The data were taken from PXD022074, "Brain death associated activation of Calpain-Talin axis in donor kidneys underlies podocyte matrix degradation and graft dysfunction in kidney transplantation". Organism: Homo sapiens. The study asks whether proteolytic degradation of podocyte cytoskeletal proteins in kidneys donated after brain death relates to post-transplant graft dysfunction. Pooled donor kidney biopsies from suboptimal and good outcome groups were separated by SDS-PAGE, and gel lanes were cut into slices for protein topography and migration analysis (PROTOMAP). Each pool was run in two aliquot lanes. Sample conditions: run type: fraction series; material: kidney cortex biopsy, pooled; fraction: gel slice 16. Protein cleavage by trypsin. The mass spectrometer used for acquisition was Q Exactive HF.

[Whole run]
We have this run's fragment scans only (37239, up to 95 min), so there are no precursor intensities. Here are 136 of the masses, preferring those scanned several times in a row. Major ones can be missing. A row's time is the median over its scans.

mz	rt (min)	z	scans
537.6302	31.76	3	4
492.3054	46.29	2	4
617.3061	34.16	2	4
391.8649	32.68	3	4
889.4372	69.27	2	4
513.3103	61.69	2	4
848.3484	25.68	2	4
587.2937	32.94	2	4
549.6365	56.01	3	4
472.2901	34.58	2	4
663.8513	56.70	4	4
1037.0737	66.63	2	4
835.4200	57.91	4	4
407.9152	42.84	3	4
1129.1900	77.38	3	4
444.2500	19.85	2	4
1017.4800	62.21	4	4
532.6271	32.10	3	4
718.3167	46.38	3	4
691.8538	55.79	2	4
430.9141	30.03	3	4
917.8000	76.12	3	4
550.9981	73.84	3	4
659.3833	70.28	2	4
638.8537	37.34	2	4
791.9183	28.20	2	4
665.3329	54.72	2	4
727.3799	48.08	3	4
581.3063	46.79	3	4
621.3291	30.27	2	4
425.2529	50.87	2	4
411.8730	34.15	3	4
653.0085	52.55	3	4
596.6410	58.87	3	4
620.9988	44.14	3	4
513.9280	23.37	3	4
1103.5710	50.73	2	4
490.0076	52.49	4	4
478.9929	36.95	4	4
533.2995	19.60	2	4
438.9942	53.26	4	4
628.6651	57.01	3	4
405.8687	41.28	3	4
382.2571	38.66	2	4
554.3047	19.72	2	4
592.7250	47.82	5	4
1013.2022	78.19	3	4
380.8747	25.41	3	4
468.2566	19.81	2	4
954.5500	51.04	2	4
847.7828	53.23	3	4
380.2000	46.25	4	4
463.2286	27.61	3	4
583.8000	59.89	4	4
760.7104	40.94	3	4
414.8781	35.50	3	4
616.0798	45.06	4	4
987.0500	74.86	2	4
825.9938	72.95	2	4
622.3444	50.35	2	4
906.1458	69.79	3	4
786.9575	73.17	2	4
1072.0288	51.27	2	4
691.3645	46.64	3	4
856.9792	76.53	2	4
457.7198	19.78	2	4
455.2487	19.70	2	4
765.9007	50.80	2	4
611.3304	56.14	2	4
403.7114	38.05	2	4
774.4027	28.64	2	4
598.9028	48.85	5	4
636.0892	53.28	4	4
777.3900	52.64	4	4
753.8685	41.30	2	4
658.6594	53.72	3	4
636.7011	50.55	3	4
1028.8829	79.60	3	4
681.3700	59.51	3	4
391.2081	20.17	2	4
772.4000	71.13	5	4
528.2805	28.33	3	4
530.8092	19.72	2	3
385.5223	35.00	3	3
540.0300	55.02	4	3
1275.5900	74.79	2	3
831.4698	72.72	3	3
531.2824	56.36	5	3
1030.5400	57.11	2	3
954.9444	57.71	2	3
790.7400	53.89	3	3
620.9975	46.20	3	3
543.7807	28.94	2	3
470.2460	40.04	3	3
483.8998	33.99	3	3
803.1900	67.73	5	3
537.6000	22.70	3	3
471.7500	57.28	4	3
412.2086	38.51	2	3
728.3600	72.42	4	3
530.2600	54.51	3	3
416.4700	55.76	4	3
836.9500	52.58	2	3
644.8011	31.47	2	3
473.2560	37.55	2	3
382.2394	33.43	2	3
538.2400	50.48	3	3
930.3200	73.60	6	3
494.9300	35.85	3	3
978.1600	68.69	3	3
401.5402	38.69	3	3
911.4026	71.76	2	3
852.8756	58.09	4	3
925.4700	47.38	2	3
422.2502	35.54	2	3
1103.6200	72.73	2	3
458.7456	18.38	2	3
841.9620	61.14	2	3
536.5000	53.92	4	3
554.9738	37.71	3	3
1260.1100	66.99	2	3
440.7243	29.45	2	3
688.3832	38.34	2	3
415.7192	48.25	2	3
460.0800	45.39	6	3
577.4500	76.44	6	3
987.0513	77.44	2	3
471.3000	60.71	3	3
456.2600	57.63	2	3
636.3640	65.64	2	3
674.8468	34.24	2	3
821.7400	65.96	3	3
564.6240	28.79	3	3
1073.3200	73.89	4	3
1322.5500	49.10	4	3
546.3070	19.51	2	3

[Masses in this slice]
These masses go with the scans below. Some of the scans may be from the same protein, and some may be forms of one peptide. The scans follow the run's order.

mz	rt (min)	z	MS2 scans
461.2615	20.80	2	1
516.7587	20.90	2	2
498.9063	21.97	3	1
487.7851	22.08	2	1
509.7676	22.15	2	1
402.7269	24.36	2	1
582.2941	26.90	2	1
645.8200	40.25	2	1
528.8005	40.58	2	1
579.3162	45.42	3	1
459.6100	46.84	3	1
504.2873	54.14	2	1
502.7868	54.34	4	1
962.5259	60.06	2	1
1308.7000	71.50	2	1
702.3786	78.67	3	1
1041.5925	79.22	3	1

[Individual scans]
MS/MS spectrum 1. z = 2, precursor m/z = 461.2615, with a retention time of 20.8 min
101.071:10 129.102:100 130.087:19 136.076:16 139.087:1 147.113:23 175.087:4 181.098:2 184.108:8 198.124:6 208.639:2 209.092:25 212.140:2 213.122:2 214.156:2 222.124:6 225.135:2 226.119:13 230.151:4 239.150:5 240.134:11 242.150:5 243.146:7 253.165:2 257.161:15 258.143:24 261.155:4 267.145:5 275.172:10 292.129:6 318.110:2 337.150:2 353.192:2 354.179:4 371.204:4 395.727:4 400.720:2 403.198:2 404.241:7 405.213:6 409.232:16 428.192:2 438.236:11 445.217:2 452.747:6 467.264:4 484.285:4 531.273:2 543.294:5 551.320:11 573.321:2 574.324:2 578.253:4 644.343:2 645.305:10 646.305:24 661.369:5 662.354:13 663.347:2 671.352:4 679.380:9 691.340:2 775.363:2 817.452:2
Possible identities:
  NKQLYQK, 99%
Fragment matches: 101.071 (Q immonium), 129.102 (y1-H2O+), 130.087 (y1-NH3+), 136.076 (Y immonium), 147.113 (y1+), 225.135 (b2-H2O+), 226.119 (b2-NH3+), 243.146 (b2+), 257.161 (y2-H2O+), 258.143 (y2-NH3+), 275.172 (y2+), 353.192 (b3-H2O+), 354.179 (b3-NH3+), 371.204 (b3+), 395.727 (y6-NH3++), 404.241 (y6++), 405.213 (int(QLY)), 438.236 (y3+), 452.747 (prec-NH3++), 467.264 (b4-NH3+), 484.285 (b4+), 551.320 (y4+), 662.354 (y5-NH3+), 679.380 (y5+)

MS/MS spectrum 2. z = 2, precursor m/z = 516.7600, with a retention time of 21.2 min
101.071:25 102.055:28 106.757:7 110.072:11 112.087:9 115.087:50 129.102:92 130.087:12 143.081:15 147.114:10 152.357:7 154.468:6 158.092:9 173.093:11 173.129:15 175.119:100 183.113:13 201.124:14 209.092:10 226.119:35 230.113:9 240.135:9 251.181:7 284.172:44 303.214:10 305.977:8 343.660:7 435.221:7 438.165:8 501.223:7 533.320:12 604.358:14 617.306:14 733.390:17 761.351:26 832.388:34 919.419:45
Possible identities:
  ISAGSGGQAER, 90%
Fragment matches: 101.071 (Q immonium), 102.055 (E immonium), 112.087 (R-NH3 immonium), 158.092 (y1-NH3+), 173.129 (a2+), 175.119 (y1+), 183.113 (b2-H2O+), 201.124 (b2+), 343.660 (y7-H2O++), 617.306 (y6+), 761.351 (y8+), 832.388 (y9+), 919.419 (y10+)

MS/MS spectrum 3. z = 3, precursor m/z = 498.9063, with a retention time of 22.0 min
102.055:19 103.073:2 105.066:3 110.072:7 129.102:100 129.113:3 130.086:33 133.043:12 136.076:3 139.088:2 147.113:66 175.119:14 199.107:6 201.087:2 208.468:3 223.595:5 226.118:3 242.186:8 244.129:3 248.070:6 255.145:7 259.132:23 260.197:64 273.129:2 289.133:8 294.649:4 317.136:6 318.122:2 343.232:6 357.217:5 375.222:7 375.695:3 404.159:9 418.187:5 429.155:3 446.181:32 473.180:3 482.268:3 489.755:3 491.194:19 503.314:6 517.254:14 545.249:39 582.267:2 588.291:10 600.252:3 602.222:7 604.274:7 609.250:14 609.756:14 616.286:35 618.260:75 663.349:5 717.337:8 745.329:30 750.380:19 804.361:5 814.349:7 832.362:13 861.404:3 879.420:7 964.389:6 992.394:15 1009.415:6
Possible identities:
  C(cam)REVAESC(cam)KDIK, 99%
Fragment matches: 102.055 (E immonium), 129.102 (y1-H2O+), 129.113 (R immonium), 130.086 (y1-NH3+), 133.043 (a1+), 147.113 (y1+), 201.087 (int(AE)), 223.595 (b3++), 242.186 (y2-H2O+), 244.129 (int(KD)), 248.070 (int(SC(cam))), 260.197 (y2+), 273.129 (b4++), 289.133 (int(C(cam)K)), 317.136 (b2+), 357.217 (y3-H2O+), 375.222 (y3+), 375.695 (y6++), 404.159 (int(C(cam)KD)), 418.187 (a3+), 429.155 (b3-NH3+), 446.181 (b3+), 491.194 (int(SC(cam)KD)), 503.314 (y4+), 517.254 (a4+), 545.249 (b4+), 588.291 (a5+), 609.250 (b10-H2O++), 609.756 (b10-H2O++ isotope), 616.286 (b5+), 618.260 (b10++), 663.349 (y5+), 717.337 (a6+), 745.329 (b6+), 750.380 (y6+), 804.361 (a7+), 814.349 (b7-H2O+), 832.362 (b7+), 861.404 (y7-H2O+), 879.420 (y7+), 992.394 (b8+)

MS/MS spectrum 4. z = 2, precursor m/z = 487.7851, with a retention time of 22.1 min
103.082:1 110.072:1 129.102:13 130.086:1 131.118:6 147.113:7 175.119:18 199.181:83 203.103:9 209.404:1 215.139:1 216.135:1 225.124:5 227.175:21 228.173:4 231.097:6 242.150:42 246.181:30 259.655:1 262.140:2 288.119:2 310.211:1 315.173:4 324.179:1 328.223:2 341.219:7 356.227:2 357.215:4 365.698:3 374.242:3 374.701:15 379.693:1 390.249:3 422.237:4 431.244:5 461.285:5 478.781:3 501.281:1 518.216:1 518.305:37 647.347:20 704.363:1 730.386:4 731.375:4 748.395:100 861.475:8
Possible identities:
  LITEGASKR, 99%
Fragment matches: 175.119 (y1+), 199.181 (a2+), 203.103 (int(TE-CO)), 215.139 (int(IT)), 216.135 (int(SK)), 227.175 (b2+), 231.097 (int(TE)), 259.655 (y5++), 288.119 (int(TEG)), 310.211 (b3-H2O+), 315.173 (y6-H2O++), 324.179 (y6++), 328.223 (b3+), 365.698 (y7-H2O++), 374.701 (y7++), 390.249 (y3+), 422.237 (y8-H2O++), 431.244 (y8++), 461.285 (y4+), 478.781 (prec-H2O++), 501.281 (y5-NH3+), 518.305 (y5+), 647.347 (y6+), 730.386 (y7-H2O+), 731.375 (y7-NH3+), 748.395 (y7+), 861.475 (y8+)

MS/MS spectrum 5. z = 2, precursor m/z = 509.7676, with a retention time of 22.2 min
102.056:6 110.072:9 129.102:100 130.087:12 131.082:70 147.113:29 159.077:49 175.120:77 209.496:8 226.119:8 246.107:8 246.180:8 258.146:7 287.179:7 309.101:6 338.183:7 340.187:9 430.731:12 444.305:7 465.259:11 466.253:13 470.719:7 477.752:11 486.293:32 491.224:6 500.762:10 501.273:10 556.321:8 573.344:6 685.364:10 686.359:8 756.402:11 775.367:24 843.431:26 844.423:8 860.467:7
Possible identities:
  SASAEELRR, 99%
Fragment matches: 102.056 (E immonium), 131.082 (a2+), 159.077 (b2+), 175.120 (y1+), 246.107 (b3+), 287.179 (y4++), 430.731 (y7++), 444.305 (y3+), 466.253 (y8++), 500.762 (prec-H2O++), 556.321 (y4-NH3+), 573.344 (y4+), 685.364 (y5-NH3+), 756.402 (y6-NH3+), 843.431 (y7-NH3+), 844.423 (b8+), 860.467 (y7+)

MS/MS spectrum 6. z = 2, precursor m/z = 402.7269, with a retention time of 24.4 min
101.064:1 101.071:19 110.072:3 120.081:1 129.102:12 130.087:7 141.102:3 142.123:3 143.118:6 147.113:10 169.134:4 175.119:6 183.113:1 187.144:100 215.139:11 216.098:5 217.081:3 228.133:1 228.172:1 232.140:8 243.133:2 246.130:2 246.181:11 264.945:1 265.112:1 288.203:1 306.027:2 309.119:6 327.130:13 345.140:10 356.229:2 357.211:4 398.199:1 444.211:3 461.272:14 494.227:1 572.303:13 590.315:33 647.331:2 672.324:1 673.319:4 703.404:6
Possible identities:
  TLESQVK, 99%
Fragment matches: 101.071 (Q immonium), 129.102 (y1-H2O+), 130.087 (y1-NH3+), 147.113 (y1+), 187.144 (a2+), 215.139 (b2+), 216.098 (int(SQ)), 217.081 (int(ES)), 228.133 (int(QV)), 228.172 (y2-H2O+), 243.133 (int(LE)), 246.181 (y2+), 327.130 (int(ESQ-H2O)), 345.140 (int(ESQ)), 356.229 (y3-H2O+), 357.211 (y3-NH3+), 444.211 (int(ESQV)), 461.272 (y4+), 572.303 (y5-H2O+), 590.315 (y5+), 703.404 (y6+)

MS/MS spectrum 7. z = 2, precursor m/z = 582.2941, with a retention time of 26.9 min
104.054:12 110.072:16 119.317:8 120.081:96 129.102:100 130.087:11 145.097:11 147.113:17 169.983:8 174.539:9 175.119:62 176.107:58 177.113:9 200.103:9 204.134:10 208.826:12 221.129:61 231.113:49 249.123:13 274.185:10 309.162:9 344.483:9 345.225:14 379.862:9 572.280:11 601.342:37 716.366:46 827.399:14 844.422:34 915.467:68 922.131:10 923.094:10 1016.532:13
Possible identities:
  FTAQDQQAVR, 99%
Fragment matches: 120.081 (F immonium), 175.119 (y1+), 200.103 (int(AQ)), 221.129 (a2+), 231.113 (b2-H2O+), 249.123 (b2+), 274.185 (y2+), 345.225 (y3+), 601.342 (y5+), 716.366 (y6+), 827.399 (y7-NH3+), 844.422 (y7+), 915.467 (y8+)

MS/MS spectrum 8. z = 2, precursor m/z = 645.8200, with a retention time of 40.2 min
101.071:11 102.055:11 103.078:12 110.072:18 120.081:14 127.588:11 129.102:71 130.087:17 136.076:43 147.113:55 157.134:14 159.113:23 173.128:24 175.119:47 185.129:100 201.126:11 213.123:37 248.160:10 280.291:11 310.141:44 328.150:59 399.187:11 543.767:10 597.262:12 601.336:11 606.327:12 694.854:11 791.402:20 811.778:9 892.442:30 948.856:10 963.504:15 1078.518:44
Possible identities:
  (+26)-VSDATGQMNLTK, 80%
Fragment matches: 101.071 (Q immonium), 129.102 (y1-H2O+), 130.087 (y1-NH3+), 147.113 (y1+), 185.129 (a2+), 213.123 (b2+), 248.160 (y2+), 310.141 (b3-H2O+), 328.150 (b3+), 399.187 (b4+), 606.327 (y5+), 791.402 (y7+), 963.504 (y9+), 1078.518 (y10+)

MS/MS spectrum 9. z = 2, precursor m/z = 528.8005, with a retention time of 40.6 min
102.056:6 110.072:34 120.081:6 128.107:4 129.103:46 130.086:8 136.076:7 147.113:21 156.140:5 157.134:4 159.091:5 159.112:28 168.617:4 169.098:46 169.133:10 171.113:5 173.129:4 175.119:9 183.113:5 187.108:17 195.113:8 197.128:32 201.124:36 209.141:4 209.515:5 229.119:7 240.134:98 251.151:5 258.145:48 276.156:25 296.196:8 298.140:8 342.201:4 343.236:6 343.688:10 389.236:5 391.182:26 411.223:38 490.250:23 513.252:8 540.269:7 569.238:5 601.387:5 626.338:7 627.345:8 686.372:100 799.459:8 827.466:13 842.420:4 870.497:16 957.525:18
Possible identities:
  VSALPVVDEK, 99%
Fragment matches: 102.056 (E immonium), 129.103 (y1-H2O+), 130.086 (y1-NH3+), 147.113 (y1+), 159.112 (a2+), 169.098 (b2-H2O+), 169.133 (int(PV-CO)), 187.108 (b2+), 197.128 (int(PV)), 240.134 (b3-H2O+), 258.145 (b3+), 276.156 (y2+), 296.196 (int(PVV)), 343.688 (y6++), 391.182 (y3+), 411.223 (int(PVVD)), 490.250 (y4+), 540.269 (int(PVVDE)), 686.372 (y6+), 799.459 (y7+), 870.497 (y8+), 957.525 (y9+)

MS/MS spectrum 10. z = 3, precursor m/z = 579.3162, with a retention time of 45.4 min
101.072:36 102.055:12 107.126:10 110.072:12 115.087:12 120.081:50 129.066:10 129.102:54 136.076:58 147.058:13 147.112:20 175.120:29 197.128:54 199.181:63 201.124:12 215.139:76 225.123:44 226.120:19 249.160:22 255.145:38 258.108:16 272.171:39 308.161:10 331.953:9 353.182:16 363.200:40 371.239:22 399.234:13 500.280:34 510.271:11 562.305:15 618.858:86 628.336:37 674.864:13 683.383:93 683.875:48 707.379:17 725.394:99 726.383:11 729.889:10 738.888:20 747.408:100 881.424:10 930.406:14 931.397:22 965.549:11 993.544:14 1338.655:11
Possible identities:
  ELQEIRLEPQEVPR, 99%
Fragment matches: 101.072 (Q immonium), 102.055 (a1+), 175.120 (y1+), 197.128 (int(VP)), 215.139 (a2+), 225.123 (b2-H2O+), 226.120 (int(PQ)), 255.145 (y2-NH3+), 258.108 (int(QE)), 272.171 (y2+), 353.182 (b3-H2O+), 363.200 (y6++), 371.239 (y3+), 399.234 (int(EIR)), 500.280 (y4+), 562.305 (y9++), 618.858 (y10++), 628.336 (y5+), 674.864 (y11-NH3++), 683.383 (y11++), 707.379 (y6-H2O+), 725.394 (y6+), 738.888 (y12-NH3++), 747.408 (y12++), 993.544 (b8-H2O+)

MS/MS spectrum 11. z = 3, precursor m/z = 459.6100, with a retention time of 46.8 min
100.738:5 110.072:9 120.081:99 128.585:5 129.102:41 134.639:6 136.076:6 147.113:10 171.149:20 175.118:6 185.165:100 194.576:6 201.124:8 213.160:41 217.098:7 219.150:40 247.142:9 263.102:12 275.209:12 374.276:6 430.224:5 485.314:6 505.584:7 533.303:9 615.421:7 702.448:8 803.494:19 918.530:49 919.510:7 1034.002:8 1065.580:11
Possible identities:
  LVVFDTSLQVKK, 99%
Fragment matches: 120.081 (F immonium), 129.102 (y1-H2O+), 147.113 (y1+), 185.165 (a2+), 201.124 (int(SL)), 213.160 (b2+), 219.150 (int(VF-CO)), 247.142 (int(VF)), 263.102 (int(FD)), 275.209 (y2+), 374.276 (y3+), 485.314 (y4-NH3+), 533.303 (y9++), 615.421 (y5+), 702.448 (y6+), 803.494 (y7+), 918.530 (y8+), 1065.580 (y9+)

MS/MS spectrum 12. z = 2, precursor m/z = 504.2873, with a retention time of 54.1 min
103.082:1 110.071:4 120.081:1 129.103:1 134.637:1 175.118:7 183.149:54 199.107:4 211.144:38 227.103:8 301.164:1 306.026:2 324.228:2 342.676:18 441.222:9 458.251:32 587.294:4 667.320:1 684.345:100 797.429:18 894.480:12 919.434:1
Possible identities:
  LPLPEPWR, 99%
Fragment matches: 175.118 (y1+), 183.149 (a2+), 199.107 (int(PE-CO)), 211.144 (b2+), 227.103 (int(PE)), 324.228 (b3+), 342.676 (y5++), 441.222 (y3-NH3+), 458.251 (y3+), 587.294 (y4+), 667.320 (y5-NH3+), 684.345 (y5+), 797.429 (y6+), 894.480 (y7+)

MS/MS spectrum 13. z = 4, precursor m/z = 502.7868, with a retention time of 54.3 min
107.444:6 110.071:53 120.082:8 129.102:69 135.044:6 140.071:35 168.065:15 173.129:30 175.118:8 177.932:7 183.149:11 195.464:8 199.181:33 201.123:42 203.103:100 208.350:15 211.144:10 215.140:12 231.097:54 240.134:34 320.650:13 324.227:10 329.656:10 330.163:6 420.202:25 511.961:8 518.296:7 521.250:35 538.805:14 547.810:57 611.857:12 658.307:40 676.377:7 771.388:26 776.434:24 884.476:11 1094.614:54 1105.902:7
Possible identities:
  TEILSLEKPLLLHTGMGR, 99%
Fragment matches: 110.071 (H immonium), 173.129 (int(LS-CO)), 175.118 (y1+), 183.149 (int(PL-CO)), 201.123 (int(LS)), 203.103 (a2+), 211.144 (int(PL)), 231.097 (b2+), 320.650 (y6-H2O++), 324.227 (int(PLL)), 329.656 (y6++), 330.163 (int(SLE)), 420.202 (y4+), 521.250 (y5+), 538.805 (y10-H2O++), 547.810 (y10++), 611.857 (y11++), 658.307 (y6+), 676.377 (y12++), 771.388 (y7+), 776.434 (y14++), 884.476 (y8+), 1094.614 (y10+)

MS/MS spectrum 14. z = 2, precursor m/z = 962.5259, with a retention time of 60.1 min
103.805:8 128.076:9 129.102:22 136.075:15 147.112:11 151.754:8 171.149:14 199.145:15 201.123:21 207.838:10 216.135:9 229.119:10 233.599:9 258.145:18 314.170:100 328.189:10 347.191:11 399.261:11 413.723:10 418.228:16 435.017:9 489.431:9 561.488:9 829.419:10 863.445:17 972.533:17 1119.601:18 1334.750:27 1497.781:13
Possible identities:
  VVDIYSKFDVINLAAEK, 99%
Fragment matches: 129.102 (y1-H2O+), 136.075 (Y immonium), 147.112 (y1+), 171.149 (a2+), 199.145 (b2+), 201.123 (int(DI-CO)), 216.135 (int(SK)), 229.119 (int(DI)), 258.145 (y2-H2O+), 314.170 (b3+), 347.191 (y3+), 418.228 (y4+), 863.445 (y15++), 972.533 (y9+), 1119.601 (y10+), 1497.781 (y13+)

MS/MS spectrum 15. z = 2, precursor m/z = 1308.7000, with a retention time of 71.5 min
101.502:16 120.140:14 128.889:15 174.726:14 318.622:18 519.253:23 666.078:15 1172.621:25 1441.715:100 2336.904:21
Possible identities:
  GFTGGVQTVTLIPGDGIGPEISAAVMK isolated at M+1, 60%
Fragment matches: 519.253 (b6+), 1172.621 (y12+), 1441.715 (y15+)

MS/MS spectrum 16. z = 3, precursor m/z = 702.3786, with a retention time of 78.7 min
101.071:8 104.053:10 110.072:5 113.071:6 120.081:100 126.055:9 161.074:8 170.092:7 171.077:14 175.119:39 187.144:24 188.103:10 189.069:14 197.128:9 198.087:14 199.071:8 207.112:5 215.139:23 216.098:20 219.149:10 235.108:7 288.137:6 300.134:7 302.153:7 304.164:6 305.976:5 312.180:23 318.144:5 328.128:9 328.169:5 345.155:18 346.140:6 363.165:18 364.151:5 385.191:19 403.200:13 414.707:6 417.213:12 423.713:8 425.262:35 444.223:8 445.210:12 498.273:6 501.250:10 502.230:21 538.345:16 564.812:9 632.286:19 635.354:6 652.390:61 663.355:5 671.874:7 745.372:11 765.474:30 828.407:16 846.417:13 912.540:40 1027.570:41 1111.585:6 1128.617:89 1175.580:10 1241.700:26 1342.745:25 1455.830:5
Possible identities:
  QSFVGMLTITDFINILHR, 99%
Fragment matches: 101.071 (a1+), 104.053 (M immonium), 110.072 (H immonium), 120.081 (F immonium), 161.074 (int(GM-CO)), 175.119 (y1+), 187.144 (int(LT-CO)), 188.103 (a2+), 189.069 (int(GM)), 197.128 (int(LT-H2O)), 198.087 (b2-H2O+), 199.071 (b2-NH3+), 207.112 (int(SF-CO)), 215.139 (int(LT)), 216.098 (b2+), 235.108 (int(SF)), 288.137 (int(VGM)), 302.153 (int(GML)), 304.164 (int(FVG)), 312.180 (y2+), 345.155 (b3-H2O+), 346.140 (b3-NH3+), 363.165 (b3+), 364.151 (int(TDF)), 403.200 (int(GMLT)), 425.262 (y3+), 444.223 (b4-H2O+), 445.210 (b4-NH3+), 501.250 (b5-H2O+), 502.230 (b5-NH3+), 538.345 (y4+), 564.812 (y9++), 632.286 (b6-H2O+), 652.390 (y5+), 671.874 (y11++), 745.372 (b7-H2O+), 765.474 (y6+), 846.417 (b8-H2O+), 912.540 (y7+), 1027.570 (y8+), 1111.585 (y9-NH3+), 1128.617 (y9+), 1175.580 (b11-H2O+), 1241.700 (y10+), 1342.745 (y11+), 1455.830 (y12+)

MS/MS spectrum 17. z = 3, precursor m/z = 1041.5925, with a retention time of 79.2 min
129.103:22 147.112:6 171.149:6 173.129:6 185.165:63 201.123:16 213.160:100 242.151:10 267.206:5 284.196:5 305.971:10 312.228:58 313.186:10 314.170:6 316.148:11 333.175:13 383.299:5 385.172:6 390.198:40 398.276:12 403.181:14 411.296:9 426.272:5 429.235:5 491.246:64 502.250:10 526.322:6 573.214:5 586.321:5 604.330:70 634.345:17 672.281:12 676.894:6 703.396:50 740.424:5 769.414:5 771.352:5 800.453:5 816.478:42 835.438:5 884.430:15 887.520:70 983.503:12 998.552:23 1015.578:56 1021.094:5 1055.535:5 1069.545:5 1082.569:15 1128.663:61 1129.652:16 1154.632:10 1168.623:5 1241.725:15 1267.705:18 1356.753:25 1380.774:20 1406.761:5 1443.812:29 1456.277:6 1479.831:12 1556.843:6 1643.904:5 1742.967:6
Possible identities:
  LVVVDENDVVKGIVSLSDILQALVLTGGEK, 99%
Fragment matches: 129.103 (y1-H2O+), 147.112 (y1+), 173.129 (int(SL-CO)), 185.165 (a2+), 201.123 (int(SL)), 213.160 (b2+), 242.151 (int(LQ)), 284.196 (int(ALV)), 312.228 (b3+), 313.186 (int(LQA)), 314.170 (int(VVD)), 316.148 (y3-NH3+), 333.175 (y3+), 383.299 (a4+), 390.198 (y4+), 398.276 (int(VKGI)), 403.181 (int(SLSD)), 411.296 (b4+), 426.272 (int(ILQA)), 429.235 (int(LSDI)), 491.246 (y5+), 526.322 (b5+), 586.321 (y6-H2O+), 604.330 (y6+), 634.345 (b12++), 703.396 (y7+), 740.424 (b14++), 769.414 (b7+), 816.478 (y8+), 884.430 (b8+), 887.520 (y9+), 983.503 (b9+), 998.552 (y10-NH3+), 1015.578 (y10+), 1021.094 (y20++), 1082.569 (b10+), 1128.663 (y11+), 1241.725 (y12+), 1267.705 (b12+), 1356.753 (y13+), 1380.774 (b13+), 1443.812 (y14+), 1479.831 (b14+), 1643.904 (y16+), 1742.967 (y17+)

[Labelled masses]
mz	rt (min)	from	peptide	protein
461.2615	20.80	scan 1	NKQLYQK	NIF3L1
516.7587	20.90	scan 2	ISAGSGGQAER	APOL3
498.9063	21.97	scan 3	C(cam)REVAESC(cam)KDIK	IDH3A
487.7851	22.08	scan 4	LITEGASKR	IDH3A
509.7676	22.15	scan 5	SASAEELRR	APOL3
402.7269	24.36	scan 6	TLESQVK	NIF3L1 (or a close relative)
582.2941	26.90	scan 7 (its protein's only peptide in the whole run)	FTAQDQQAVR	GIMAP1 (rests on one peptide)
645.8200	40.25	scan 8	(+26)-VSDATGQMNLTK (uncertain)	CAPG, if the peptide is right
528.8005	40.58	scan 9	VSALPVVDEK	PRKAG1
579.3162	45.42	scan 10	ELQEIRLEPQEVPR	NFKBIA
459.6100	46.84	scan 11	LVVFDTSLQVKK	PRKAG1
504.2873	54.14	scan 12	LPLPEPWR	MYG1
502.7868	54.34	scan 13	TEILSLEKPLLLHTGMGR	NIF3L1
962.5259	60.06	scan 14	VVDIYSKFDVINLAAEK	PRKAG1 (or a close relative)
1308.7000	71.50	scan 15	GFTGGVQTVTLIPGDGIGPEISAAVMK isolated at M+1 (uncertain)	IDH3A, if the peptide is right
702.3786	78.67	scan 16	QSFVGMLTITDFINILHR	PRKAG1 (or a close relative)
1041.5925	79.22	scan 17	LVVVDENDVVKGIVSLSDILQALVLTGGEK	PRKAG1

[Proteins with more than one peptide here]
- Scans 1, 6 and 13: 3 peptides of NIF3-like protein 1 (NIF3L1, Q9GZT8). These scans cover residues 228-252 and 287-293 of its 377 residues. 1 of the peptides could also come from a close relative.
- Scans 2 and 5: 2 peptides of Apolipoprotein L3 (APOL3, O95236). These scans cover residues 314-324 and 369-377 of its 402 residues.
- Scans 3 and 4: 2 peptides of Isocitrate dehydrogenase [NAD] subunit alpha, mitochondrial (IDH3A, P50213). These scans cover residues 170-178 and 215-226 of its 366 residues. Scan 15 may belong here too.
- Scans 9, 11, 14, 16 and 17: 5 peptides of 5'-AMP-activated protein kinase subunit gamma-1 (PRKAG1, P54619). These scans cover residues 48-59, 80-97, 225-234, 237-253 and 300-329 of its 331 residues. 2 of the peptides could also come from a close relative.